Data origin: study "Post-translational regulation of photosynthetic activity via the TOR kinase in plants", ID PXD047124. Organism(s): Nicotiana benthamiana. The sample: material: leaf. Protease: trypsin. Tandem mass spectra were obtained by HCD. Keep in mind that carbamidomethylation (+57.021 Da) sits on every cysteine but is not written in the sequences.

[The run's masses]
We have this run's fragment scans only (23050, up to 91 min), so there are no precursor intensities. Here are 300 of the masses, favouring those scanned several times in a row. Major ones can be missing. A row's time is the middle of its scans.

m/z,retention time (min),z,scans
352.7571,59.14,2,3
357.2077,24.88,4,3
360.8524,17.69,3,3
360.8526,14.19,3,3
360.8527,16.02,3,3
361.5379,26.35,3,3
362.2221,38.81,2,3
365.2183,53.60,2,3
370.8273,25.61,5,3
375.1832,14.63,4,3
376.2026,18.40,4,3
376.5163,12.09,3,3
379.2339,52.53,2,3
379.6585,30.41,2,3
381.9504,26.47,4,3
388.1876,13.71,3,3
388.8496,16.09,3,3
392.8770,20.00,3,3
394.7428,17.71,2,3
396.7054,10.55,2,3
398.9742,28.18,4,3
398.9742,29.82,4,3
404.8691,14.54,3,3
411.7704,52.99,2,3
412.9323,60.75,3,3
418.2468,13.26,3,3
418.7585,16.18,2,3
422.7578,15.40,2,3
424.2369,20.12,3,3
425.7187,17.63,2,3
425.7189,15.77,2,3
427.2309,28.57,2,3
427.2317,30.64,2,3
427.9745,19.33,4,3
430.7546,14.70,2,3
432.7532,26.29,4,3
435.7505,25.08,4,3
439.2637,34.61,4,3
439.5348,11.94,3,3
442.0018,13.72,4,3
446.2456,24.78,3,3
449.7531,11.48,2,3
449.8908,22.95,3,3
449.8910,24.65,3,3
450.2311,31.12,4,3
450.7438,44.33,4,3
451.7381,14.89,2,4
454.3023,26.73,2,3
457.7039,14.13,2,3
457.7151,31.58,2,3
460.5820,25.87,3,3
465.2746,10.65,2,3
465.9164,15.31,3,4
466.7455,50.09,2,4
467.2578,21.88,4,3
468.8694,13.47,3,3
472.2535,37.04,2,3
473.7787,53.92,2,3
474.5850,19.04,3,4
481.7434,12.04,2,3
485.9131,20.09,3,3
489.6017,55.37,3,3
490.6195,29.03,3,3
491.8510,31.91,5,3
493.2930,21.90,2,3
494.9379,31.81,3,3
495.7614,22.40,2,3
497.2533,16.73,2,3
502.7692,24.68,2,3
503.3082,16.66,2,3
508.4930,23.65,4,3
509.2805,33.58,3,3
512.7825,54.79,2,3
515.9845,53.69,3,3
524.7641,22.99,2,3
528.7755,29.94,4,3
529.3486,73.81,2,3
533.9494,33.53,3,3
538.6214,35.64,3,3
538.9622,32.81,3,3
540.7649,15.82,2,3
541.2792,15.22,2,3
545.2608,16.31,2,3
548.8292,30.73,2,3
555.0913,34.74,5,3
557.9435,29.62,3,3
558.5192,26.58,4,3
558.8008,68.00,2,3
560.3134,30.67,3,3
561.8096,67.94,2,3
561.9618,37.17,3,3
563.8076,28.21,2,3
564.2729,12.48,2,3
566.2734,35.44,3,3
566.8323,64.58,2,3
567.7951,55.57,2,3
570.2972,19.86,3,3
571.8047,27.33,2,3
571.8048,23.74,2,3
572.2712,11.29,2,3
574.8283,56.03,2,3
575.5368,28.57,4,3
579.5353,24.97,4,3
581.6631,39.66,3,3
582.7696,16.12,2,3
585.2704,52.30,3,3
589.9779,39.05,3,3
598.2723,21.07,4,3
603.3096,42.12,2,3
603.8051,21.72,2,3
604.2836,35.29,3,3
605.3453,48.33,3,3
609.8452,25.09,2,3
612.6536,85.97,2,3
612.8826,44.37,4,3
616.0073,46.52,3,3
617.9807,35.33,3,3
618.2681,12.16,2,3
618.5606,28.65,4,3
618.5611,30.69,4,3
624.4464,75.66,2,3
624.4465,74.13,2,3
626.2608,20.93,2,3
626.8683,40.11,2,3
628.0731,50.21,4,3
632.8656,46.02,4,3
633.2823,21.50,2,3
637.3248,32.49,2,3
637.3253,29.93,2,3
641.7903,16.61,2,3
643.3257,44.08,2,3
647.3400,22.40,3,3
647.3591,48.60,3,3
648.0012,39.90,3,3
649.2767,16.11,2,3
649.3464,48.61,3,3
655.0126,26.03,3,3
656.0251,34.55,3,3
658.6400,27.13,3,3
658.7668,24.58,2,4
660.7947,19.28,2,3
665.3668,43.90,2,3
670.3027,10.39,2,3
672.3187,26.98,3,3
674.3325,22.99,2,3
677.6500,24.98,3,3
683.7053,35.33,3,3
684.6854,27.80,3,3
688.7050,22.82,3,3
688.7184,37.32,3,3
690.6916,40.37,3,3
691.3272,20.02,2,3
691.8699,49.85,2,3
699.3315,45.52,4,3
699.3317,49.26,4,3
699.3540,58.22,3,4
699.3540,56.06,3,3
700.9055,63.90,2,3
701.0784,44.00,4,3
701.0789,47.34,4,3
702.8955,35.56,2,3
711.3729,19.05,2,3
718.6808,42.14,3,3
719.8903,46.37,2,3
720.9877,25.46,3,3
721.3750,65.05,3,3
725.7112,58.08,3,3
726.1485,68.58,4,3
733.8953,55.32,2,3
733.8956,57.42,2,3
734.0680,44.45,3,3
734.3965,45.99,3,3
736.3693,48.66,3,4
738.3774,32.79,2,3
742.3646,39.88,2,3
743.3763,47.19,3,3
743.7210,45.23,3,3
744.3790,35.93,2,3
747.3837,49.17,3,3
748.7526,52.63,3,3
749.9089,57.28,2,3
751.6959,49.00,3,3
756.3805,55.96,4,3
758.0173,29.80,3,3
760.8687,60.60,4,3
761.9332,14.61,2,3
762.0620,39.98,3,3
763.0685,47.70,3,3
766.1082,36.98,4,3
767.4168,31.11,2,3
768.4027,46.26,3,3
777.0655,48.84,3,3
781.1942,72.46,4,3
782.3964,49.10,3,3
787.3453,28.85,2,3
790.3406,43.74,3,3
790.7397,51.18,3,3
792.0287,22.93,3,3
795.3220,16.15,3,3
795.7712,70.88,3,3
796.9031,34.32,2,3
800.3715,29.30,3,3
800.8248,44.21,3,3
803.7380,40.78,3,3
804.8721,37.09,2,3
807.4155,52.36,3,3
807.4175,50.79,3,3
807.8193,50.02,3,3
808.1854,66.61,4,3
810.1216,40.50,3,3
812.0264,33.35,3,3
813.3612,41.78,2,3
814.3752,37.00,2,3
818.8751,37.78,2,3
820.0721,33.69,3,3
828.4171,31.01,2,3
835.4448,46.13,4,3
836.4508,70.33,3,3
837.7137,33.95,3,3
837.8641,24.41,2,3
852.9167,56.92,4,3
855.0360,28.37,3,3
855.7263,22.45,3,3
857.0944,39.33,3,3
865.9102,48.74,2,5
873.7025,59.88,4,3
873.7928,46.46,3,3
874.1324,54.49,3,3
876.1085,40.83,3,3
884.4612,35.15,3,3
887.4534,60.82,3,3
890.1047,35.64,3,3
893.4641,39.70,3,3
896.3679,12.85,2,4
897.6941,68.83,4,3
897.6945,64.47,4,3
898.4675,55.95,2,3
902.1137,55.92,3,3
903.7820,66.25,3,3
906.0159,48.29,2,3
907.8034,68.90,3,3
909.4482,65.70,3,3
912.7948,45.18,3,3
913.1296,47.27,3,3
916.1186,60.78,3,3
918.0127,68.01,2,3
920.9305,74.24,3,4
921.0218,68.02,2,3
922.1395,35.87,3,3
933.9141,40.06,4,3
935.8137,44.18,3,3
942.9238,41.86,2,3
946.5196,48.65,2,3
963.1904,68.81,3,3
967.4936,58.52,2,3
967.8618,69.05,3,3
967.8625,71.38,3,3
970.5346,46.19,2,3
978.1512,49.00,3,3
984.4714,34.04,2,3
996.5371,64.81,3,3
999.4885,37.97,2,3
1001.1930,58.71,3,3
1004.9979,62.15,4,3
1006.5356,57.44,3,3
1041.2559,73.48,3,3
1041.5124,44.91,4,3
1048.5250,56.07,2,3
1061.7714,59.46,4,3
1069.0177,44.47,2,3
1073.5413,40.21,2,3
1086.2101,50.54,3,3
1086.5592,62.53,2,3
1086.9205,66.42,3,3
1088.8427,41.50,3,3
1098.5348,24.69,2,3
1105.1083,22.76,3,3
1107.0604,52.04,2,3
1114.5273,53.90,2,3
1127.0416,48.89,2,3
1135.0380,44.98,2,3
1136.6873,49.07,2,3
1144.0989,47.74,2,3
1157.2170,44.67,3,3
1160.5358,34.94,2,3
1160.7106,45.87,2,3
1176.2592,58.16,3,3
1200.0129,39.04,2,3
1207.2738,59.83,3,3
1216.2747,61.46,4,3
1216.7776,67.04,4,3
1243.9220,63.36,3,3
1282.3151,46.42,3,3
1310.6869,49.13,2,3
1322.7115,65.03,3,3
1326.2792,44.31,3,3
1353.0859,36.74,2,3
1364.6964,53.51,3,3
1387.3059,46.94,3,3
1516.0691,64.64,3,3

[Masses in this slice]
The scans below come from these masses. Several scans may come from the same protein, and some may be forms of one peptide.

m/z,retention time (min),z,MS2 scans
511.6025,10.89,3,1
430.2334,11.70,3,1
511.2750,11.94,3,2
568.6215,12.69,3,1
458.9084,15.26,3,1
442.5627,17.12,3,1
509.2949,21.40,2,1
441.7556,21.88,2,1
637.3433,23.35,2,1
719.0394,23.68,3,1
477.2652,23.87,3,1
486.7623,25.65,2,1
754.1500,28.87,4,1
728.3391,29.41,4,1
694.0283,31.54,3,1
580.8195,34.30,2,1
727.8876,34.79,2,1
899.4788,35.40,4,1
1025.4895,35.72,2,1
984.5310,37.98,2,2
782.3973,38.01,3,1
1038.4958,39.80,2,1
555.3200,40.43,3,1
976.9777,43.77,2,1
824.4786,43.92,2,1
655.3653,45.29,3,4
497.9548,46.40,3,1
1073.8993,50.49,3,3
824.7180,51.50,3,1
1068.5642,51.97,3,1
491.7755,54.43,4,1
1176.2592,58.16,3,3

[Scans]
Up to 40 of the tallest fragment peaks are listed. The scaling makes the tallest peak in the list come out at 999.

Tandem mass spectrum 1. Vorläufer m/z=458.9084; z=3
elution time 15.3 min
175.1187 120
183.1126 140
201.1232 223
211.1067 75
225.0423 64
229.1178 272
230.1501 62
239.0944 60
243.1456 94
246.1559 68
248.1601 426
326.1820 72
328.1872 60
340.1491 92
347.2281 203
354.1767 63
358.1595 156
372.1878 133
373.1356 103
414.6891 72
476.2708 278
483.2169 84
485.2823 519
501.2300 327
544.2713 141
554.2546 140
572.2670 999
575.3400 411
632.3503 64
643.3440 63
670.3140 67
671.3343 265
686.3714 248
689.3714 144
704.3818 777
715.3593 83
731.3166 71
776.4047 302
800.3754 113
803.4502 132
Rank 1: KAGDEAVEVEVTK
Confidence in the match: 99%
Next best: none in contention
Protein: H/ACA ribonucleoprotein complex subunit 4-like (LOC107814582, A0A1S4C2X0, Nicotiana tabacum)
Fragment assignments:
  572.2670 b6
  704.3818 y6
  248.1601 y2
  575.3400 y5
  501.2300 b5
  476.2708 y4
  229.1178 internal VE
  671.3343 b7
  686.3714 y6-H2O
  201.1232 internal VT
  347.2281 y3
  358.1595 internal EVE
  544.2713 a6
  183.1126 b2-NH3
  554.2546 b6-H2O
  372.1878 b4
  803.4502 y7
  800.3754 b8
  373.1356 internal AGDE
  340.1491 internal EVE-H2O
  483.2169 b5-H2O
  211.1067 internal VE-H2O
  354.1767 b4-H2O
  643.3440 a7
  230.1501 y2-H2O
  328.1872 internal VEV

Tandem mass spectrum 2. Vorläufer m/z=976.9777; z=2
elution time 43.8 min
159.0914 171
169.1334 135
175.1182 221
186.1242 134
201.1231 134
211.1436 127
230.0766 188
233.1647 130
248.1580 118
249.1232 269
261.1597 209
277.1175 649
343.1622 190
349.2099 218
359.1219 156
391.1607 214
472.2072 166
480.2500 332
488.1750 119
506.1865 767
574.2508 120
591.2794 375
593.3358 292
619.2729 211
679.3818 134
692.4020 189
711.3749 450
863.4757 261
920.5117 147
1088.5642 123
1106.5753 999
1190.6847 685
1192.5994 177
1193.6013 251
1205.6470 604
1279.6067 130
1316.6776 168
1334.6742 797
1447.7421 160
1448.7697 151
Rank 1: FENDIEVGEEVVLMTTK
Confidence in the match: 99%
Next best: none in contention
Protein: H/ACA ribonucleoprotein complex subunit 4-like (LOC107814582, A0A1S4C2X0, Nicotiana tabacum)
Fragment assignments:
  1106.5753 y10
  1334.6742 y12
  506.1865 b4
  277.1175 b2
  1205.6470 y11
  591.2794 a5
  480.2500 y4
  593.3358 y5
  249.1232 a2
  349.2099 y3
  391.1607 b3
  619.2729 b5
  343.1622 internal NDI
  692.4020 y6
  230.0766 internal ND
  1316.6776 y12-H2O
  472.2072 internal ENDI
  359.1219 internal END
  920.5117 y8
  1088.5642 y10-H2O
  488.1750 b4-H2O
  248.1580 y2

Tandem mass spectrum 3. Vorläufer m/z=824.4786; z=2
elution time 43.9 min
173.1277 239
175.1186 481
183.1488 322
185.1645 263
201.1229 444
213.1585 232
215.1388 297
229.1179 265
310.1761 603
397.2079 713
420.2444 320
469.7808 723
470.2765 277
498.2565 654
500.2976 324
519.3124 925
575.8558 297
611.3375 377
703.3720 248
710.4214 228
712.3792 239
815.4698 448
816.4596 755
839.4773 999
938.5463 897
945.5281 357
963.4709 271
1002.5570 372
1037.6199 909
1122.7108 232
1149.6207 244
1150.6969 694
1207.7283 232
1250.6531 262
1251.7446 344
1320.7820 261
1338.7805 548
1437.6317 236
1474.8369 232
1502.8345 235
Rank 1: RVIMPLEVVLTSYK
Confidence in the match: 99%
Next best: none in contention
Protein: H/ACA ribonucleoprotein complex subunit 4-like (LOC107814582, A0A1S4C2X0, Nicotiana tabacum)
Fragment assignments:
  839.4773 b7
  519.3124 b9^2
  1037.6199 b9
  938.5463 b8
  469.7808 b8^2
  397.2079 y3
  1150.6969 b10
  498.2565 y4
  310.1761 y2
  1338.7805 b12
  815.4698 precursor-H2O^2
  201.1229 internal EV-CO
  611.3375 y5
  1251.7446 b11
  500.2976 b4
  420.2444 b7^2
  575.8558 b10^2
  215.1388 internal LT
  229.1179 internal EV
  185.1645 internal VI-CO
  1320.7820 b12-H2O
  1122.7108 a10
  1474.8369 y13-NH3
  213.1585 internal VI

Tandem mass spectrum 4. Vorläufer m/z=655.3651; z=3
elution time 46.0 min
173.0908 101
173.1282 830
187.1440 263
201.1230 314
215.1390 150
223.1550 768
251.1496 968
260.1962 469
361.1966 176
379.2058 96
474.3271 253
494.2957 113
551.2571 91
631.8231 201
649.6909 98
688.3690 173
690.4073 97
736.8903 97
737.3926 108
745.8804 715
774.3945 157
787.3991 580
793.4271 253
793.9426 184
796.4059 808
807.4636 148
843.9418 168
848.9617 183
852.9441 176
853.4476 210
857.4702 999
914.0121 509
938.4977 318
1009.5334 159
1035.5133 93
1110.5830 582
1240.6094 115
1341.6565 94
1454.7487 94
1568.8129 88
Rank 1: HLQLAIRGDEELDTLIK
Confidence in the match: 99%
Next best: none in contention
Protein: Histone H2A (LOC104217304, A0A1U7VCM2, Nicotiana sylvestris)
Fragment assignments:
  857.4702 y15^2
  251.1496 b2
  796.4059 b14^2
  223.1550 a2
  745.8804 b13^2
  787.3991 b14-H2O^2
  914.0121 y16^2
  260.1962 y2
  187.1440 y3^2
  474.3271 y4
  853.4476 b15^2 M+1
  631.8231 b11^2
  848.9617 y15-NH3^2
  361.1966 b3-H2O
  852.9441 b15^2
  688.3690 b12^2
  843.9418 b15-H2O^2
  215.1390 internal TL
  649.6909 precursor-NH3^3
  379.2058 b3

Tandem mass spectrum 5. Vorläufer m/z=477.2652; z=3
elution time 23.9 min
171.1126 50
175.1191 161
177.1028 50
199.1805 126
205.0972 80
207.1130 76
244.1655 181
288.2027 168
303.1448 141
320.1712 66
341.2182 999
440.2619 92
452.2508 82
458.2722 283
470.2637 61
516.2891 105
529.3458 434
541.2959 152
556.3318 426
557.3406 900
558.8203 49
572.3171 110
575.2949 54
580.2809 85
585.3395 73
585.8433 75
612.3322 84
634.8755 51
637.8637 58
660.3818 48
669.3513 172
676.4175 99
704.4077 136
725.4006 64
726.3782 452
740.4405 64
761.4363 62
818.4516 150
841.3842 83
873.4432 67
Rank 1: RLTSVFGGAAEPPK
Confidence in the match: 99%
Next best: none in contention
Protein: Phosphoribulokinase (LOC107761746, A0A1S3X711, Nicotiana tabacum)
Fragment assignments:
  341.2182 y3
  557.3406 b5
  726.3782 y8
  529.3458 a5
  458.2722 b4
  244.1655 y2
  669.3513 y7
  541.2959 y5
  818.4516 b8
  704.4077 b6
  676.4175 a6
  440.2619 b4-H2O
  612.3322 y6
  452.2508 y4-H2O
  205.0972 internal FG
  873.4432 y9
  761.4363 b7
  470.2637 y4
  171.1126 y3^2
  177.1028 internal FG-CO

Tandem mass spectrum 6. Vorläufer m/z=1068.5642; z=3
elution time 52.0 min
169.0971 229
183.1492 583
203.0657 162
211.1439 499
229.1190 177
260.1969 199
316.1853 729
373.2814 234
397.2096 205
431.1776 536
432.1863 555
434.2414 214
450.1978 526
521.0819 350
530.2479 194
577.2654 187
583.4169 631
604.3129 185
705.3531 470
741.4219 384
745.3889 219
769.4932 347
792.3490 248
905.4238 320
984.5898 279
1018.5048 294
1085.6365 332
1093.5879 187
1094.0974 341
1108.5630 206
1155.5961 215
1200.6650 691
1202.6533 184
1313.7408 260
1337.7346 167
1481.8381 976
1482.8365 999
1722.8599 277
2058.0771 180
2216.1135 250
Rank 1: SDLDVDFLIKPQSYTPAIDTSQWPILLK
Confidence in the match: 99%
Next best: none in contention
Protein: H/ACA ribonucleoprotein complex subunit 4-like (LOC107814582, A0A1S4C2X0, Nicotiana tabacum)
Fragment assignments:
  1482.8365 y13 M+1
  1481.8381 y13
  1200.6650 y10
  583.4169 y5
  183.1492 internal PI-CO
  431.1776 b4
  211.1439 internal PI
  741.4219 y13^2
  769.4932 y6
  1094.0974 y19^2 M+1
  1085.6365 y9
  905.4238 b8
  1018.5048 b9
  984.5898 y8
  1722.8599 b15
  1313.7408 y11
  792.3490 b7
  373.2814 y3
  169.0971 internal PA
  397.2096 internal PAID
  260.1969 y2
  530.2479 b5
  1093.5879 y19^2
  577.2654 internal PQSYT
  2058.0771 y18
  229.1190 internal DL
  1337.7346 y23^2
  203.0657 b2

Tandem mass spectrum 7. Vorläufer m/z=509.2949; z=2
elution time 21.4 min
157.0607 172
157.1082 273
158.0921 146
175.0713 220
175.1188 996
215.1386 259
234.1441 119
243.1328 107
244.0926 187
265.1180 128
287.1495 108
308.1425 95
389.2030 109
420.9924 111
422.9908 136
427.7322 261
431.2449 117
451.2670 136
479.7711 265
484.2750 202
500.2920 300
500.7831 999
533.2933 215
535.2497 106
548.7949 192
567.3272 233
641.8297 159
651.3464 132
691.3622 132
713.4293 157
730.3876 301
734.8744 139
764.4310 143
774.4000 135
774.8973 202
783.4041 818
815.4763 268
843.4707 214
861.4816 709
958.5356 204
Rank 1: RPLAEYIR
Confidence in the match: 99%
Next best: none in contention
Protein: H/ACA ribonucleoprotein complex subunit 4-like (LOC107814582, A0A1S4C2X0, Nicotiana tabacum)
Fragment assignments:
  500.7831 precursor-NH3^2
  175.1188 y1
  861.4816 y7
  730.3876 b6
  500.2920 precursor-H2O^2
  157.1082 y1-H2O
  815.4763 a7
  567.3272 b5
  843.4707 b7
  158.0921 y1-NH3
  764.4310 y6
  451.2670 y3
  651.3464 y5
  431.2449 y7^2

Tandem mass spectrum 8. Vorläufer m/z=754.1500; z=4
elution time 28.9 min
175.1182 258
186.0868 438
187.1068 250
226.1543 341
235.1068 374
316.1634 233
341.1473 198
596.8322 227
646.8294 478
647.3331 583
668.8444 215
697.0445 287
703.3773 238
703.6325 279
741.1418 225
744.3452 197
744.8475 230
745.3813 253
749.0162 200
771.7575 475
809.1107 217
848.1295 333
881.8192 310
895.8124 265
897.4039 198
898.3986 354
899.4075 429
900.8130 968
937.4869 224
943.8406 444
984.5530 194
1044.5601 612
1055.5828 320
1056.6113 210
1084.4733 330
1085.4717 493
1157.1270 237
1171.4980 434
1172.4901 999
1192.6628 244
Rank 1: ANQGTTQPKPEQESVLLHAQQQIALQR
Confidence in the match: 90%
Next best: none in contention
Protein: Splicing factor U2af large subunit (LOC107790528, A0A1S3ZUA6, Nicotiana tabacum)
Fragment assignments:
  900.8130 y24^3
  1044.5601 y18^2
  771.7575 y20^3
  186.0868 b2
  848.1295 y22^3
  1055.5828 y9
  881.8192 y23^3
  175.1182 y1
  1192.6628 y10
  1157.1270 y20^2
  596.8322 y10^2
  984.5530 y8

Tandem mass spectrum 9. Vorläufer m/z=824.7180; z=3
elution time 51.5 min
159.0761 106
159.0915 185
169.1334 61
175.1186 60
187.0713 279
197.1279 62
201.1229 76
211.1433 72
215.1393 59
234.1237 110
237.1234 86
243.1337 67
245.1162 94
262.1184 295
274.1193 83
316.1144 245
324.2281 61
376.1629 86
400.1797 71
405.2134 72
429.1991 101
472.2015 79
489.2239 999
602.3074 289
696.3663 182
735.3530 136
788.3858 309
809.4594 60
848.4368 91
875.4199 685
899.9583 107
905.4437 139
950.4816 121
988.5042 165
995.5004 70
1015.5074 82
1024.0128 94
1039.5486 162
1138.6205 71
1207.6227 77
Rank 1: NFNPVYLFDEGSTISWIPCGR
Confidence in the match: 90%
Next best: none in contention
Protein: Phosphoribulokinase (LOC107761746, A0A1S3X711, Nicotiana tabacum)
Fragment assignments:
  489.2239 y4
  875.4199 y7
  788.3858 y6
  262.1184 b2
  602.3074 y5
  187.0713 internal EG
  159.0915 imm W
  988.5042 y8
  735.3530 b6
  234.1237 a2
  159.0761 internal EG-CO
  245.1162 y4^2
  848.4368 b7
  376.1629 b3
  274.1193 internal SW
  472.2015 y4-NH3
  201.1229 internal IS
  211.1433 internal IP
  995.5004 b8
  197.1279 internal PV
  169.1334 internal PV-CO
  175.1186 y1
  215.1393 internal TI

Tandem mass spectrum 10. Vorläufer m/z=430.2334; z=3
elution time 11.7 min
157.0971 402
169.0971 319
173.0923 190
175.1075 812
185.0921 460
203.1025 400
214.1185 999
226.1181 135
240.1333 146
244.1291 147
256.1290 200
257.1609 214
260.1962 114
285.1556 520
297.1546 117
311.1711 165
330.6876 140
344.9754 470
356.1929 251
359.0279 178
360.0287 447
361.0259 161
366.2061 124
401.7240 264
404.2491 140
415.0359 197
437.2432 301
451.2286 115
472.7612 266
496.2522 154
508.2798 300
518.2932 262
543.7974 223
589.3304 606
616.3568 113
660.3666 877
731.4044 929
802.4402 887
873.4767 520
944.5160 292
Rank 1: TTAAAAAAAANKEK
Confidence in the match: 99%
Next best: none in contention
Protein: Histone H2A (LOC104217304, A0A1U7VCM2, Nicotiana sylvestris)
Fragment assignments:
  214.1185 internal AAA
  731.4044 y7
  802.4402 y8
  660.3666 y6
  175.1075 a2
  589.3304 y5
  285.1556 internal AAAA
  873.4767 y9
  185.0921 b2-H2O
  203.1025 b2
  437.2432 y9^2
  508.2798 y11^2
  944.5160 y10
  472.7612 y10^2
  401.7240 y8^2
  518.2932 y4
  543.7974 y12^2
  256.1290 b3-H2O
  173.0923 internal TA
  244.1291 internal TAA
  330.6876 y6^2
  404.2491 y3
  226.1181 internal TAA-H2O
  366.2061 y7^2

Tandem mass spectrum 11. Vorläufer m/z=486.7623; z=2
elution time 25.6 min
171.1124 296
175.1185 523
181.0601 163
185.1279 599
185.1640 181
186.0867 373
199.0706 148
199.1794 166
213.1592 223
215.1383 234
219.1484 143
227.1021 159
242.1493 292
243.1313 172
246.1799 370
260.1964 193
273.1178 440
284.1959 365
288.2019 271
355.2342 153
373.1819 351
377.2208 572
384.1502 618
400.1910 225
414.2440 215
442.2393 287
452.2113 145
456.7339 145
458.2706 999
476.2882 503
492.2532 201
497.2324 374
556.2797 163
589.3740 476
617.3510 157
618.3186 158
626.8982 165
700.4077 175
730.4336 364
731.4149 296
Rank 1: (-17.03)-QSGQLVMVK
Confidence in the match: 99%
Next best: none in contention
Protein: HMG-Y-related protein A (LOC107765117, A0A1S3XHP5, Nicotiana tabacum)
Fragment assignments:
  384.1502 b4
  377.2208 y3
  476.2882 y4
  589.3740 y5
  273.1178 internal SGQ
  497.2324 b5
  246.1799 y2
  700.4077 y6-NH3
  181.0601 b2-H2O
  199.0706 b2

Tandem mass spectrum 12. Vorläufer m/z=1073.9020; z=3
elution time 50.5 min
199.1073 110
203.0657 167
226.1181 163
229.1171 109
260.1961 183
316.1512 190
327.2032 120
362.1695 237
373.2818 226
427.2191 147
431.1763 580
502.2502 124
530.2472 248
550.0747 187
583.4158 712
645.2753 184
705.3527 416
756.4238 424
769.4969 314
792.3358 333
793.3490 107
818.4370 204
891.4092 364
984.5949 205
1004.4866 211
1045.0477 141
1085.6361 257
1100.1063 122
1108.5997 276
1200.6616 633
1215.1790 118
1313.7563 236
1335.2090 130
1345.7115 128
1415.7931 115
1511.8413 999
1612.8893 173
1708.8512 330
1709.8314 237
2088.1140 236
Rank 1: SDLDVDFLIKP(+15.99)QSYTPAIDTSQWPILLK
Confidence in the match: 35%
Next best: SDLDVDFLIKPQSYTP(+15.99)AIDTSQWPILLK 35%
These differ only in where the modification sits.
Protein: H/ACA ribonucleoprotein complex subunit 4-like (LOC107814582, A0A1S4C2X0, Nicotiana tabacum), if the peptide is right
Fragment assignments for the first candidate:
  583.4158 y5
  1200.6616 y10
  431.1763 b4
  792.3358 b7
  769.4969 y6
  1085.6361 y9
  530.2472 b5
  362.1695 internal VDF
  1313.7563 y11
  373.2818 y3
  984.5949 y8
  316.1512 b3
  645.2753 b6
  260.1961 y2
  203.0657 b2
  1345.7115 y23^2
  502.2502 a5
  199.1073 internal TP
  229.1171 internal DL

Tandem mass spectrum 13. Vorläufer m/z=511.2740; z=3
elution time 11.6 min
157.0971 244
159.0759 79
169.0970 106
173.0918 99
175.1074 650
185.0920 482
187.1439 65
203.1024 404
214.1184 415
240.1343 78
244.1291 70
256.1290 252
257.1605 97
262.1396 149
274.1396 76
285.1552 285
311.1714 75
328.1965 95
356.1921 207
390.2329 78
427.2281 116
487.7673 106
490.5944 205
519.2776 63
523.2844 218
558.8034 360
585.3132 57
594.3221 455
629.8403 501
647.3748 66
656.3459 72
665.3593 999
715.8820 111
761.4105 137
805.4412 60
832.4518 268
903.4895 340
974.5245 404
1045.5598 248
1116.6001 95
Compared with scan 10, the neutral mass is about 243.12 Da heavier. Recurring here: that scan's b2. Moved by the same mass: scan 10's y3 to 647.3748 (y5 here), y4 to 761.4105 (y6 here), y5 to 832.4518 (y7 here), y6 to 903.4895 (y8 here), y7 to 974.5245 (y9 here).
Rank 1: TTAAAAAAAANKEKDK
Confidence in the match: 99%
Next best: none in contention
Protein: Histone H2A (LOC104217304, A0A1U7VCM2, Nicotiana sylvestris)
Fragment assignments:
  665.3593 y14^2
  175.1074 a2
  629.8403 y13^2
  185.0920 b2-H2O
  594.3221 y12^2
  214.1184 internal AAA
  203.1024 b2
  974.5245 y9
  558.8034 y11^2
  903.4895 y8
  285.1552 internal AAAA
  832.4518 y7
  256.1290 b3-H2O
  1045.5598 y10
  523.2844 y10^2
  262.1396 y2
  761.4105 y6
  715.8820 y15^2
  487.7673 y9^2
  173.0918 internal TA
  1116.6001 y11
  390.2329 y3
  274.1396 b3
  244.1291 y2-H2O
  647.3748 y5
  519.2776 y4
  585.3132 y12-H2O^2

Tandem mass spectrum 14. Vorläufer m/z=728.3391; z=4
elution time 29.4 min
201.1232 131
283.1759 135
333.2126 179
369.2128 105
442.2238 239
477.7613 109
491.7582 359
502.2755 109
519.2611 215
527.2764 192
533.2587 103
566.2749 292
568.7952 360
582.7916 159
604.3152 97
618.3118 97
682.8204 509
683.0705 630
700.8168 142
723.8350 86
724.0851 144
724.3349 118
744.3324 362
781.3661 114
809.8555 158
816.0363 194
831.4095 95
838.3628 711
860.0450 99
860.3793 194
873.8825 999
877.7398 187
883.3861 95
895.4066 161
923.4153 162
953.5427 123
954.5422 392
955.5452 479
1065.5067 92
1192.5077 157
Rank 1: unknown

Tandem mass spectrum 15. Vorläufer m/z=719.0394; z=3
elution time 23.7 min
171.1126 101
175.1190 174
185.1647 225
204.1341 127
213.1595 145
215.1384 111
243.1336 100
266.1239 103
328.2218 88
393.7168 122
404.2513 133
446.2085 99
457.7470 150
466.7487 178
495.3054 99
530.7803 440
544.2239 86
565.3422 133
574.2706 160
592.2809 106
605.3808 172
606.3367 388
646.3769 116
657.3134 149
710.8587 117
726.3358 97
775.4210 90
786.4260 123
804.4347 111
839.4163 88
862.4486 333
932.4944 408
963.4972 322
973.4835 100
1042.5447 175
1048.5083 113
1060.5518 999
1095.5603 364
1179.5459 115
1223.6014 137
Rank 1: LVQHQPTQYPTSEELSIGK
Confidence in the match: 99%
Next best: none in contention
Protein: GTP-binding protein SAR1A (LOC104245595, A0A1U7YC43, Nicotiana sylvestris)
Fragment assignments:
  1060.5518 y10
  530.7803 y10^2
  932.4944 b8
  606.3367 b5
  1095.5603 b9
  862.4486 y8
  963.4972 y9
  185.1647 a2
  466.7487 b8^2
  1042.5447 y10-H2O
  457.7470 b8-H2O^2
  657.3134 internal PTSEEL
  213.1595 b2
  1223.6014 y11
  404.2513 y4
  204.1341 y2
  786.4260 b7-H2O
  393.7168 b7-H2O^2
  646.3769 y6
  804.4347 b7
  215.1384 internal EL-CO
  266.1239 internal QH
  171.1126 internal IG
  243.1336 internal EL
  775.4210 y7
  839.4163 y15^2
  544.2239 internal PTSEE

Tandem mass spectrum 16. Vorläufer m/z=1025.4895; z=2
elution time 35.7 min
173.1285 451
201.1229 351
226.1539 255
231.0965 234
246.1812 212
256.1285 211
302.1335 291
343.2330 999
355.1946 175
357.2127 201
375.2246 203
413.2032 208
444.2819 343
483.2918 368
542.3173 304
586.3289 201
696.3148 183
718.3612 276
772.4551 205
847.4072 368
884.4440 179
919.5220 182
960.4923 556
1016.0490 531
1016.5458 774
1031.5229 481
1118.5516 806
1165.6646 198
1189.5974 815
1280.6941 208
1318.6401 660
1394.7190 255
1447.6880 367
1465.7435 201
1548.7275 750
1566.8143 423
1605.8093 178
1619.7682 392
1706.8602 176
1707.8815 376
Rank 1: SITEATEEASAVE(+14.02)DEVEVK
Confidence in the match: 30%
Next best: none in contention
Protein: G3BP-like protein isoform X1 (LOC107781059, A0A1S3YY96, Nicotiana tabacum), if the peptide is right
Fragment assignments:
  1189.5974 y11
  1118.5516 y10
  1548.7275 y14
  1318.6401 y12
  960.4923 y8
  1031.5229 y9
  173.1285 a2
  1619.7682 y15
  1447.6880 y13
  201.1229 b2
  302.1335 internal TEA
  718.3612 y6
  231.0965 internal TE
  246.1812 y2
  413.2032 b4-H2O
  375.2246 y3
  357.2127 y3-H2O

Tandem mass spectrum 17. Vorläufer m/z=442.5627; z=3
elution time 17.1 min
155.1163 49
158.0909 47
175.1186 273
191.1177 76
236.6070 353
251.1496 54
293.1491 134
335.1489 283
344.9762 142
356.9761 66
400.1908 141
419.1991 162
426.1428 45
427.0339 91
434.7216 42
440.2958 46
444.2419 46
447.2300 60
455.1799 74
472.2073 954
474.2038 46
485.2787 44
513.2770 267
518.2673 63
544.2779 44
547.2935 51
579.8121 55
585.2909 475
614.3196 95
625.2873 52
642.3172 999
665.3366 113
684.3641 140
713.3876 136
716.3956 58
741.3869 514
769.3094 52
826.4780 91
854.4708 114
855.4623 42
Rank 1: NRELEVIHCR
Confidence in the match: 99%
Next best: none in contention
Protein: Chlorophyll a-b binding protein 21, chloroplastic (CAB21, P27493, Nicotiana tabacum) (or a close relative)
Fragment assignments:
  642.3172 b5
  472.2073 y3
  741.3869 b6
  585.2909 y4
  236.6070 y3^2
  335.1489 y2
  175.1186 y1
  513.2770 b4
  400.1908 b3
  684.3641 y5
  713.3876 a6
  293.1491 y4^2
  854.4708 b7
  614.3196 a5
  826.4780 a7
  455.1799 y3-NH3
  251.1496 internal IH
  625.2873 b5-NH3
  158.0909 y1-NH3
  485.2787 a4

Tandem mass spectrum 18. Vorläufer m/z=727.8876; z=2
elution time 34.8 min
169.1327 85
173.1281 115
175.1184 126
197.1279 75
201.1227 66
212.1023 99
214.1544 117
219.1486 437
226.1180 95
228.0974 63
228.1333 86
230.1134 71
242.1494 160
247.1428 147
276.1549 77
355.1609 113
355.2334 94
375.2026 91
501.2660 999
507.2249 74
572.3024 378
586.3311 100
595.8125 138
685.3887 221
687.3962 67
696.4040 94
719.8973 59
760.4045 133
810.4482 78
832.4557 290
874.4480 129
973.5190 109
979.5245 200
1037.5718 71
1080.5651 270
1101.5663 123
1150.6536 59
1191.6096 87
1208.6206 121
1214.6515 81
Rank 1: FVQTFFLAPQEK
Confidence in the match: 99%
Next best: none in contention
Protein: G3BP-like protein isoform X1 (LOC107781059, A0A1S3YY96, Nicotiana tabacum)
Fragment assignments:
  501.2660 y4
  219.1486 a2
  572.3024 y5
  832.4557 y7
  1080.5651 y9
  685.3887 y6
  979.5245 y8
  247.1428 b2
  595.8125 y10-H2O^2
  1208.6206 y10
  355.1609 internal PQE
  212.1023 internal QT-H2O
  226.1180 internal PQ
  375.2026 b3
  1191.6096 y10-NH3
  228.1333 internal VQ
  276.1549 y2
  230.1134 internal QT

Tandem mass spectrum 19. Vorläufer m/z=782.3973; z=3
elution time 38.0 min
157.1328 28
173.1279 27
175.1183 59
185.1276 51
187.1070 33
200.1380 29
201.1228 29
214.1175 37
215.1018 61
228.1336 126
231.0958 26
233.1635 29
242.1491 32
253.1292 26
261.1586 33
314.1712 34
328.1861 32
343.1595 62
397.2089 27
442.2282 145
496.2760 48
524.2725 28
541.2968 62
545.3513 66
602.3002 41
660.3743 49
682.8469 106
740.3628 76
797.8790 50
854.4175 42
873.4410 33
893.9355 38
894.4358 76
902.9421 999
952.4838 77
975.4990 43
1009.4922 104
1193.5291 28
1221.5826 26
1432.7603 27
Rank 1: VDLNVPLDDNFNITDDTRIR
Confidence in the match: 99%
Next best: none in contention
Protein: a variant or close relative of Phosphoglycerate kinase, cytosolic (Q42962, Nicotiana tabacum)
Fragment assignments:
  902.9421 y15^2
  442.2282 b4
  228.1336 internal LN
  682.8469 y11^2
  1009.4922 y17^2
  952.4838 y16^2
  894.4358 y15-NH3^2
  740.3628 y12^2
  545.3513 y4
  541.2968 b5
  343.1595 internal DLN
  215.1018 b2
  175.1183 y1
  797.8790 y13^2
  660.3743 y5
  854.4175 y14^2
  893.9355 y15-H2O^2
  214.1175 internal NV
  187.1070 a2
  328.1861 b3
  200.1380 internal LN-CO
  524.2725 b5-NH3

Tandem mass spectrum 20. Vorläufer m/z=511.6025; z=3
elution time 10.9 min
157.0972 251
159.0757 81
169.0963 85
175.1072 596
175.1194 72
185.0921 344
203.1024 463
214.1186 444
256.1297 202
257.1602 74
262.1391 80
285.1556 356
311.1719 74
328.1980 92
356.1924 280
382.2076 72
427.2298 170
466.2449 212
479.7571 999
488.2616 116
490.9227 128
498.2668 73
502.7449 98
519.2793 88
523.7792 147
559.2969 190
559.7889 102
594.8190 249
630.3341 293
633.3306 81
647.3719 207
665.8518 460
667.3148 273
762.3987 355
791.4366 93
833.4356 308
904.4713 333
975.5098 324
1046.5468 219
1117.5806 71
Relative to scan 13, this peptide measures about 0.99 Da heavier. The peaks in common include that scan's b2, y2, y4 and y5. Moved by the same mass, divided by the ion's charge: scan 13's y6 to 762.3987, y7 to 833.4356, y8 to 904.4713, y9 to 975.5098, y9^2 to 488.2616.
Rank 1: TTAAAAAAAAN(+0.98)KEKDK
Confidence in the match: 99%
Next best: none in contention
Protein: Histone H2A (LOC104217304, A0A1U7VCM2, Nicotiana sylvestris)
Fragment assignments:
  175.1072 a2
  203.1024 b2
  665.8518 y14^2
  214.1186 internal AAA
  285.1556 internal AAAA
  762.3987 y6
  185.0921 b2-H2O
  904.4713 y8
  975.5098 y9
  833.4356 y7
  630.3341 y13^2
  594.8190 y12^2
  1046.5468 y10
  647.3719 y5
  256.1297 b3-H2O
  559.2969 y11^2
  523.7792 y10^2
  488.2616 y9^2
  519.2793 y4
  262.1391 y2
  1117.5806 y11

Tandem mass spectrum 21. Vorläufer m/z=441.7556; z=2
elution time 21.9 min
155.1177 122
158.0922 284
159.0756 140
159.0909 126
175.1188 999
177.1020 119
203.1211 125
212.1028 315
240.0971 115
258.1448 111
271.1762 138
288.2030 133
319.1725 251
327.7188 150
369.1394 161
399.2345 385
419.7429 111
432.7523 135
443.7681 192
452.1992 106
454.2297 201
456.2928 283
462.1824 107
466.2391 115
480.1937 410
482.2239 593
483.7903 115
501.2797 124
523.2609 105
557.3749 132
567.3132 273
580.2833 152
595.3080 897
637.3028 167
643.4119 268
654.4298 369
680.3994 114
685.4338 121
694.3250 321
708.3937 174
Rank 1: (-17.03)-QQELLIR
Confidence in the match: 95%
Next best: none in contention
Protein: dolichyl-diphosphooligosaccharide--protein glycotransferase (LOC104239233, A0A1U7Y026, Nicotiana sylvestris)
Fragment assignments:
  175.1188 y1
  595.3080 b5
  482.2239 b4
  212.1028 a2
  158.0922 y1-NH3
  567.3132 a5
  643.4119 y5
  454.2297 a4
  708.3937 b6
  369.1394 b3
  271.1762 y2-NH3
  432.7523 precursor-H2O^2
  288.2030 y2
  240.0971 b2
  680.3994 a6
Further peaks fit a co-eluting peptide: HGGGGGGFGGGGFGSR (3+, m/z 440.87): y3 319.1725, y4 466.2391, b7 480.1937, y5 523.2609, y6 580.2833, y7 637.3028, y8 694.3250

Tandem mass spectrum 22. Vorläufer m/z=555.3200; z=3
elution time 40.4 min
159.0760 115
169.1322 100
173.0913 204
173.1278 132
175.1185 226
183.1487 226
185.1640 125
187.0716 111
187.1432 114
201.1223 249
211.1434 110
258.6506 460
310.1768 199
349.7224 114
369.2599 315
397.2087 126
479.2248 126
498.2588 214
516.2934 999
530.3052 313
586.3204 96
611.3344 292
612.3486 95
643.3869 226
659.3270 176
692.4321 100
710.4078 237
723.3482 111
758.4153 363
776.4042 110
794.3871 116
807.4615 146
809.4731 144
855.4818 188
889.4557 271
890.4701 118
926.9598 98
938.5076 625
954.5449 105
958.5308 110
Relative to scan 3, this peptide measures about 16.00 Da heavier. Recurring here: scan 3's y2, y3, y4 and y5. Moved by the same mass: scan 3's b4 to 516.2934, b7 to 855.4818, b8 to 954.5449.
Rank 1: RVIM(+15.99)PLEVVLTSYK
Confidence in the match: 99%
Next best: none in contention
Protein: H/ACA ribonucleoprotein complex subunit 4-like (LOC107814582, A0A1S4C2X0, Nicotiana tabacum)
Fragment assignments:
  516.2934 b4
  938.5076 y8
  258.6506 b4^2
  369.2599 b3
  611.3344 y5
  710.4078 y6
  183.1487 internal PL-CO
  498.2588 y4
  310.1768 y2
  855.4818 b7
  809.4731 y7
  397.2087 y3
  211.1434 internal PL
  954.5449 b8

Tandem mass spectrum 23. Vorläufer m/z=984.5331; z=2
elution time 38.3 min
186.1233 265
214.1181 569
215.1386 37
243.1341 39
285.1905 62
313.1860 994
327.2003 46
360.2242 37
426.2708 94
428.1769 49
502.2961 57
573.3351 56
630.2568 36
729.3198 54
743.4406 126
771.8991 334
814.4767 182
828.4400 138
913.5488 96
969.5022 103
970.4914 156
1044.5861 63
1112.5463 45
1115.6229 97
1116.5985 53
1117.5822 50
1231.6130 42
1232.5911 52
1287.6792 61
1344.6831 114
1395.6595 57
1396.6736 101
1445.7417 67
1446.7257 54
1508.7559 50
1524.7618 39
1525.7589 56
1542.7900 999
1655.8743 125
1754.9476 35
Rank 1: NVVLPTGGDAMVAGLAAANVK
Confidence in the match: 99%
Next best: none in contention
Protein: H/ACA ribonucleoprotein complex subunit 4-like (LOC107814582, A0A1S4C2X0, Nicotiana tabacum)
Fragment assignments:
  1542.7900 y17
  313.1860 b3
  214.1181 b2
  771.8991 y17^2
  186.1233 a2
  814.4767 y9
  828.4400 y18^2
  743.4406 y8
  1655.8743 y18
  1344.6831 y15
  1115.6229 y12
  913.5488 y10
  426.2708 b4
  1445.7417 y16
  1044.5861 y11
  285.1905 a3
  1287.6792 y14
  502.2961 y5
  573.3351 y6
  1525.7589 y17-NH3
  428.1769 internal PTGGD
  327.2003 internal LAAA
  360.2242 y3
  1754.9476 y19

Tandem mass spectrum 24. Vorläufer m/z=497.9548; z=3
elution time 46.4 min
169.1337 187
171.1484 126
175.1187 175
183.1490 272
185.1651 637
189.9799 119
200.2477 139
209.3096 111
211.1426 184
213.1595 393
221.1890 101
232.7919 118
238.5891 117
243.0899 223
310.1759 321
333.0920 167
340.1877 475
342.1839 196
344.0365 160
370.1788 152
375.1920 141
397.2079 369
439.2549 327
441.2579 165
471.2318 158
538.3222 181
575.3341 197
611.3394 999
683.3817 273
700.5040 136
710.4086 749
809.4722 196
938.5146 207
Relative to scan 3, the neutral mass is about 156.10 Da lighter. Recurring here: scan 3's y2, y3 and y5. Moved by the same mass: that scan's b7 to 683.3817 (b6 here).
Rank 1: VIMPLEVVLTSYK
Confidence in the match: 99%
Next best: none in contention
Protein: H/ACA ribonucleoprotein complex subunit 4-like (LOC107814582, A0A1S4C2X0, Nicotiana tabacum)
Fragment assignments:
  611.3394 y5
  710.4086 y6
  185.1651 a2
  340.1877 internal PLE
  213.1595 b2
  397.2079 y3
  439.2549 internal PLEV
  310.1759 y2
  683.3817 b6
  183.1490 internal PL-CO
  938.5146 y8
  342.1839 internal IMP
  809.4722 y7
  211.1426 internal PL
  538.3222 internal PLEVV

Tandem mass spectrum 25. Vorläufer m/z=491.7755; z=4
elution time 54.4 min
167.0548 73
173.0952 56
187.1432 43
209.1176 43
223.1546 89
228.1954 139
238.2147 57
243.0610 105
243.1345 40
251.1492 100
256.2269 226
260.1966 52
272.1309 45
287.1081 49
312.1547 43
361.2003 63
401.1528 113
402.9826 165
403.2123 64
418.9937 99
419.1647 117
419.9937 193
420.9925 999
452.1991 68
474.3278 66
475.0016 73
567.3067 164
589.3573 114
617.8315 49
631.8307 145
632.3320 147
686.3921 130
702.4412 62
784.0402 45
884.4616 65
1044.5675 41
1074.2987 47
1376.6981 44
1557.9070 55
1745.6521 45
The same neutral mass as scan 4, at another charge, but 8 min later. Shared peaks include that scan's b2, b11^2, y2, y3^2 and y4.
Rank 1: HLQLAIRGDEELDTLIK
Confidence in the match: 90%
Next best: none in contention
Protein: Histone H2A (LOC104217304, A0A1U7VCM2, Nicotiana sylvestris)
Fragment assignments:
  567.3067 b10^2
  632.3320 b11^2 M+1
  631.8307 b11^2
  589.3573 y5
  251.1492 b2
  223.1546 a2
  474.3278 y4
  361.2003 b3-H2O
  702.4412 y6
  260.1966 y2
  187.1432 y3^2

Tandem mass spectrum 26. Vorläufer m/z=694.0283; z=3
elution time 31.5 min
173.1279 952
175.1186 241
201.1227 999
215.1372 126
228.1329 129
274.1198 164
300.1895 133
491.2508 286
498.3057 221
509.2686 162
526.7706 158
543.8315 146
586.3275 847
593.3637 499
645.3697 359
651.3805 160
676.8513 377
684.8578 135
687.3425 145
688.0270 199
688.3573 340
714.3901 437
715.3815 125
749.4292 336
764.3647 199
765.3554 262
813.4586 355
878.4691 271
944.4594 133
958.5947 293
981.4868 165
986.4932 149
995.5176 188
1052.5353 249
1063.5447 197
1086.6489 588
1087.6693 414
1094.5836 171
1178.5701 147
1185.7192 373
Rank 1: RELVFKEDGQEYAQVLR
Confidence in the match: 90%
Next best: none in contention
Protein: Eukaryotic translation initiation factor 4C (LOC104236402, A0A1U7XQ36, Nicotiana sylvestris)
Fragment assignments:
  645.3697 b5
  688.3573 precursor-NH3^3
  749.4292 y6
  878.4691 y7
  175.1186 y1
  498.3057 b4
  688.0270 precursor-H2O^3
  1063.5447 y9
  509.2686 b8^2
  1178.5701 y10

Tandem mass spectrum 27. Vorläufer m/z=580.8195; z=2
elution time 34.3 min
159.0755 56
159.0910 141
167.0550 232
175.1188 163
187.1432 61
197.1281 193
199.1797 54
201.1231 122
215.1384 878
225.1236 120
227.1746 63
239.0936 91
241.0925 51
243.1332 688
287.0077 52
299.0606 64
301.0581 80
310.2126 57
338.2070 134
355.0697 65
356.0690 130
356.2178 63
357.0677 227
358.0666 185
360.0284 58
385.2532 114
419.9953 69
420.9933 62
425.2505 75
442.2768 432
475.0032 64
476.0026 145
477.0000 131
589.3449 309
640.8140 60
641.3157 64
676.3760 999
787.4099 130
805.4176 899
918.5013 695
Rank 1: ELLESFGPLR
Confidence in the match: 99%
Next best: none in contention
Protein: Splicing factor U2af large subunit (LOC107790528, A0A1S3ZUA6, Nicotiana tabacum)
Fragment assignments:
  676.3760 y6
  805.4176 y7
  215.1384 a2
  918.5013 y8
  243.1332 b2
  442.2768 y4
  589.3449 y5
  175.1188 y1
  338.2070 b3-H2O
  787.4099 y7-H2O
  225.1236 b2-H2O
  385.2532 y3
  425.2505 y4-NH3
  227.1746 internal LL
  356.2178 b3
  199.1797 internal LL-CO

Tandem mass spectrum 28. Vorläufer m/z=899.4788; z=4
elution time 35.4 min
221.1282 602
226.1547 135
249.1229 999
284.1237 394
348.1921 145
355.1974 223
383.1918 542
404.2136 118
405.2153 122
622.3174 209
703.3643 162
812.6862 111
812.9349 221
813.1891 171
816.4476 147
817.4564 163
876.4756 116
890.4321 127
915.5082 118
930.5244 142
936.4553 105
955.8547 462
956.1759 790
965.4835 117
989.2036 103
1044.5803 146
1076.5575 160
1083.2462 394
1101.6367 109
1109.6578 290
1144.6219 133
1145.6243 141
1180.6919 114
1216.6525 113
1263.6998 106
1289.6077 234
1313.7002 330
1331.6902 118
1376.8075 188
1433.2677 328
Rank 1: TFVPGEVPAAPEEPKEDEAPKPVAPTPEQIIAIK
Confidence in the match: 60%
Next best: none in contention
Protein: U2 small nuclear ribonucleoprotein A' (LOC104239324, A0A1U7XZ35, Nicotiana sylvestris), if the peptide is right
Fragment assignments:
  249.1229 b2
  221.1282 a2
  383.1918 internal VPGE
  955.8547 y27^3
  284.1237 internal PGE
  1083.2462 y31^3
  1313.7002 y24^2
  1433.2677 y27^2
  1109.6578 y10
  355.1974 internal EPK
  812.9349 y31^4 M+1
  1376.8075 y13
  813.1891 y31^4 M+2
  348.1921 b3
  226.1547 internal PK
  1180.6919 y11
  812.6862 y31^4

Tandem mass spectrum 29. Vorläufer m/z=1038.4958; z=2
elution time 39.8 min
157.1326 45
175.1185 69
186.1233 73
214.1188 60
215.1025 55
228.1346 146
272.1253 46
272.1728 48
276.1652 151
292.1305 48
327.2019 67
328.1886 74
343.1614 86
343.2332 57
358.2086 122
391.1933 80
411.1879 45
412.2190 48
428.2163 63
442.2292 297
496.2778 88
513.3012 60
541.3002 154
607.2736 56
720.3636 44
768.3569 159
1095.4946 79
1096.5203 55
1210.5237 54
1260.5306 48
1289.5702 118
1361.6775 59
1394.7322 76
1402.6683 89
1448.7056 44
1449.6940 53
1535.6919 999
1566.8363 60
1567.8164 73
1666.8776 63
Compared with scan 19, the neutral mass is about 269.19 Da lighter. The peaks in common include scan 19's b2, b3, b4, b5 and y1. Moved by the same mass, divided by the ion's charge: that scan's y4 to 276.1652 (y2 here), y15^2 to 768.3569 (y13^2 here).
Rank 1: VDLNVPLDDNFNITDDTR
Confidence in the match: 99%
Next best: none in contention
Protein: a variant or close relative of Phosphoglycerate kinase, cytosolic (Q42962, Nicotiana tabacum)
Fragment assignments:
  1535.6919 y13
  442.2292 b4
  768.3569 y13^2
  541.3002 b5
  276.1652 y2
  228.1346 internal LN
  343.1614 internal DLN
  391.1933 y3
  1095.4946 y9
  328.1886 b3
  186.1233 internal NV-CO
  175.1185 y1
  327.2019 internal LNV
  214.1188 internal NV
  513.3012 a5
  607.2736 y5
  215.1025 b2
  1210.5237 y10
  720.3636 y6

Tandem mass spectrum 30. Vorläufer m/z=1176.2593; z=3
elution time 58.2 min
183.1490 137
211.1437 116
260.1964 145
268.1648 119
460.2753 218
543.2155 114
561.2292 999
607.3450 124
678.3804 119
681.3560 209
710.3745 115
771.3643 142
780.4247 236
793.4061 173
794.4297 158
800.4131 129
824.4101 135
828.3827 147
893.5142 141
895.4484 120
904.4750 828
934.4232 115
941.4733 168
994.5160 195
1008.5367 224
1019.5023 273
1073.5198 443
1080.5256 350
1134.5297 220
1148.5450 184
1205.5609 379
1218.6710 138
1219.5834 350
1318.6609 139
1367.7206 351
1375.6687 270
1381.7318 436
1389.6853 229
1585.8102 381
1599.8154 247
Rank 1: VAGGPLGEVIDPLYPGGSFDPLGLADDPEAFAELK
Confidence in the match: 55%
Next best: IAGGPLGEVVDPLYPGGSFDPLGLADDPEAFAELK 15%; VAGGPLGEVLDPLYPGGSFDPLGLADDPEAFAELK 5%
Protein: a variant or close relative of Chlorophyll a-b binding protein 21, chloroplastic (CAB21, P27493, Nicotiana tabacum), if the peptide is right
Fragment assignments for the first candidate:
  561.2292 internal PGGSFD
  904.4750 y8
  1073.5198 y21^2
  1381.7318 b14
  1585.8102 y15
  1205.5609 y11
  1019.5023 y9
  1375.6687 y13
  780.4247 b9
  1008.5367 b11
  1134.5297 y10
  460.2753 y4
  681.3560 b8
  793.4061 y15^2
  260.1964 y2
  893.5142 b10
  1318.6609 y12
  1218.6710 b13
  183.1490 internal PL-CO
  607.3450 y5
  268.1648 internal GPL
  678.3804 y6
  211.1437 internal PL

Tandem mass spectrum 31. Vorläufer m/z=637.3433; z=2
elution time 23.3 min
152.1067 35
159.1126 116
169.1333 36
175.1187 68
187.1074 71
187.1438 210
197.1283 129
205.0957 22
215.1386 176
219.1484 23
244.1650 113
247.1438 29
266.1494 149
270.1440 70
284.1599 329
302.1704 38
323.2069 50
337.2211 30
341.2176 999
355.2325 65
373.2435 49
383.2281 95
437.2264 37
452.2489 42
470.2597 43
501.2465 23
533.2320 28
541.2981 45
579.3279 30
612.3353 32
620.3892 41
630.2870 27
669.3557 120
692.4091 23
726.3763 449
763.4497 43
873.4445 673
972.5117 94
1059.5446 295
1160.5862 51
Relative to scan 5, this peptide measures about 156.10 Da lighter. The peaks in common include scan 5's y2, y3, y4, y5, y6, y7, y8 and y9. Moved by the same mass: scan 5's b4 to 302.1704 (b3 here).
Rank 1: LTSVFGGAAEPPK
Confidence in the match: 99%
Next best: none in contention
Protein: Phosphoribulokinase (LOC107761746, A0A1S3X711, Nicotiana tabacum)
Fragment assignments:
  341.2176 y3
  873.4445 y9
  726.3763 y8
  284.1599 b3-H2O
  1059.5446 y11
  187.1438 a2
  215.1386 b2
  197.1283 b2-H2O
  669.3557 y7
  159.1126 internal SV-CO
  244.1650 y2
  383.2281 b4-H2O
  972.5117 y10
  187.1074 internal SV
  1160.5862 y12
  323.2069 y3-H2O
  541.2981 y5
  470.2597 y4
  452.2489 y4-H2O
  302.1704 b3
  437.2264 y9^2
  612.3353 y6
  247.1438 internal VF
  219.1484 internal VF-CO
  205.0957 internal FG

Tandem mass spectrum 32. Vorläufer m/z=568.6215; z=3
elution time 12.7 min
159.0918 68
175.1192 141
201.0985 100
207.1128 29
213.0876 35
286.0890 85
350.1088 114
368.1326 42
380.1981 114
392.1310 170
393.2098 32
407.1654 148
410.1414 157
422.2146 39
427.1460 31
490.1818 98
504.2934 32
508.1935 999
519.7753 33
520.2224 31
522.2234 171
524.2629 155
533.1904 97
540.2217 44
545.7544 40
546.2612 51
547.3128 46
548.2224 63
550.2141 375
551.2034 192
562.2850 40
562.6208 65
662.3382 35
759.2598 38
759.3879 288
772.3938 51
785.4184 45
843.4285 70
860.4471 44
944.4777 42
Rank 1: KKEADEAATPDVETAK selected as M+1
Confidence in the match: 90%
Next best: none in contention
Protein: H/ACA ribonucleoprotein complex subunit 4-like (LOC107814582, A0A1S4C2X0, Nicotiana tabacum)
Fragment assignments:
  759.3879 y7
  380.1981 y7^2
  843.4285 b8
  562.6208 precursor-NH3^3
  772.3938 b7
  547.3128 y5
  860.4471 y8
  944.4777 b9
  562.2850 precursor-H2O^3
  422.2146 b8^2
  662.3382 y6

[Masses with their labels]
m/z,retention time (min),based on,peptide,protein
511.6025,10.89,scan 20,TTAAAAAAAAN(+0.98)KEKDK,Histone H2A (A0A1U7VCM2)
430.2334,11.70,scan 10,TTAAAAAAAANKEK,Histone H2A (A0A1U7VCM2)
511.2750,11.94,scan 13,TTAAAAAAAANKEKDK,Histone H2A (A0A1U7VCM2)
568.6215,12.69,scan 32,KKEADEAATPDVETAK selected as M+1,H/ACA ribonucleoprotein complex subunit 4-like (A0A1S4C2X0)
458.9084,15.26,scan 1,KAGDEAVEVEVTK,H/ACA ribonucleoprotein complex subunit 4-like (A0A1S4C2X0)
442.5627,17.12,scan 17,NRELEVIHCR,CAB21 (or a close relative)
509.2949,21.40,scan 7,RPLAEYIR,H/ACA ribonucleoprotein complex subunit 4-like (A0A1S4C2X0)
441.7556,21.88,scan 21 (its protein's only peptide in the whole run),(-17.03)-QQELLIR,dolichyl-diphosphooligosaccharide--protein glycotransferase (A0A1U7Y026) (rests on one peptide)
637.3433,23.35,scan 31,LTSVFGGAAEPPK,Phosphoribulokinase (A0A1S3X711)
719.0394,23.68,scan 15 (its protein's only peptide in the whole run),LVQHQPTQYPTSEELSIGK,GTP-binding protein SAR1A (A0A1U7YC43) (rests on one peptide)
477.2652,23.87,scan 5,RLTSVFGGAAEPPK,Phosphoribulokinase (A0A1S3X711)
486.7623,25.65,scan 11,(-17.03)-QSGQLVMVK,HMG-Y-related protein A (A0A1S3XHP5)
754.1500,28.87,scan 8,ANQGTTQPKPEQESVLLHAQQQIALQR,Splicing factor U2af large subunit (A0A1S3ZUA6)
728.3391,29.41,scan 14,unassigned,-
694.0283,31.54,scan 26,RELVFKEDGQEYAQVLR,Eukaryotic translation initiation factor 4C (A0A1U7XQ36)
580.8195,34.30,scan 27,ELLESFGPLR,Splicing factor U2af large subunit (A0A1S3ZUA6)
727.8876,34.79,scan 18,FVQTFFLAPQEK,G3BP-like protein isoform X1 (A0A1S3YY96)
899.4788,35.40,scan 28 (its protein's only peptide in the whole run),TFVPGEVPAAPEEPKEDEAPKPVAPTPEQIIAIK (uncertain),"U2 small nuclear ribonucleoprotein A' (A0A1U7XZ35), if the peptide is right (rests on one peptide)"
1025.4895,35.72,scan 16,SITEATEEASAVE(+14.02)DEVEVK (only a guess),"G3BP-like protein isoform X1 (A0A1S3YY96), if the peptide is right"
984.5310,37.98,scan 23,NVVLPTGGDAMVAGLAAANVK,H/ACA ribonucleoprotein complex subunit 4-like (A0A1S4C2X0)
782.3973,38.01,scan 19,VDLNVPLDDNFNITDDTRIR,"a variant or close relative of Phosphoglycerate kinase, cytosolic (Q42962)"
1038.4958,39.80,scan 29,VDLNVPLDDNFNITDDTR,"a variant or close relative of Phosphoglycerate kinase, cytosolic (Q42962)"
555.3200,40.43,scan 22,RVIM(+15.99)PLEVVLTSYK,H/ACA ribonucleoprotein complex subunit 4-like (A0A1S4C2X0)
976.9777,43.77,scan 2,FENDIEVGEEVVLMTTK,H/ACA ribonucleoprotein complex subunit 4-like (A0A1S4C2X0)
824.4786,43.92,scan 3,RVIMPLEVVLTSYK,H/ACA ribonucleoprotein complex subunit 4-like (A0A1S4C2X0)
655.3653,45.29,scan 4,HLQLAIRGDEELDTLIK,Histone H2A (A0A1U7VCM2)
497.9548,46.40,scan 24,VIMPLEVVLTSYK,H/ACA ribonucleoprotein complex subunit 4-like (A0A1S4C2X0)
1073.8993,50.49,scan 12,SDLDVDFLIKP(+15.99)QSYTPAIDTSQWPILLK (only a guess),"H/ACA ribonucleoprotein complex subunit 4-like (A0A1S4C2X0), if the peptide is right"
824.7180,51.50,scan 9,NFNPVYLFDEGSTISWIPCGR,Phosphoribulokinase (A0A1S3X711)
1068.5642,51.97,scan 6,SDLDVDFLIKPQSYTPAIDTSQWPILLK,H/ACA ribonucleoprotein complex subunit 4-like (A0A1S4C2X0)
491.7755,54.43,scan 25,HLQLAIRGDEELDTLIK,Histone H2A (A0A1U7VCM2)
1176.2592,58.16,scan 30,VAGGPLGEVIDPLYPGGSFDPLGLADDPEAFAELK (uncertain),"a variant or close relative of CAB21, if the peptide is right"

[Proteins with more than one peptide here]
- Scans 1, 2, 3, 6, 7, 22, 23, 24 and 32: 8 peptides of H/ACA ribonucleoprotein complex subunit 4-like (LOC107814582, A0A1S4C2X0, Nicotiana tabacum). These scans cover residues 36-63, 87-94, 290-303, 329-345, 421-441, 500-512 and 519-534 of its 601 residues. Scan 12 may belong here too.
- Scans 4, 10, 13, 20 and 25: 3 peptides of Histone H2A (LOC104217304, A0A1U7VCM2, Nicotiana sylvestris). These scans cover residues 14-29 and 101-117 of its 140 residues.
- Scans 5, 9 and 31: 3 peptides of Phosphoribulokinase (LOC107761746, A0A1S3X711, Nicotiana tabacum). These scans cover residues 79-92 and 281-301 of its 406 residues.
- Scans 8 and 27: 2 peptides of Splicing factor U2af large subunit (LOC107790528, A0A1S3ZUA6, Nicotiana tabacum). These scans cover residues 371-380 and 429-455 of its 579 residues.
- Scans 19 and 29: 2 peptides of Phosphoglycerate kinase, cytosolic (Q42962, Nicotiana tabacum) or of its close relatives.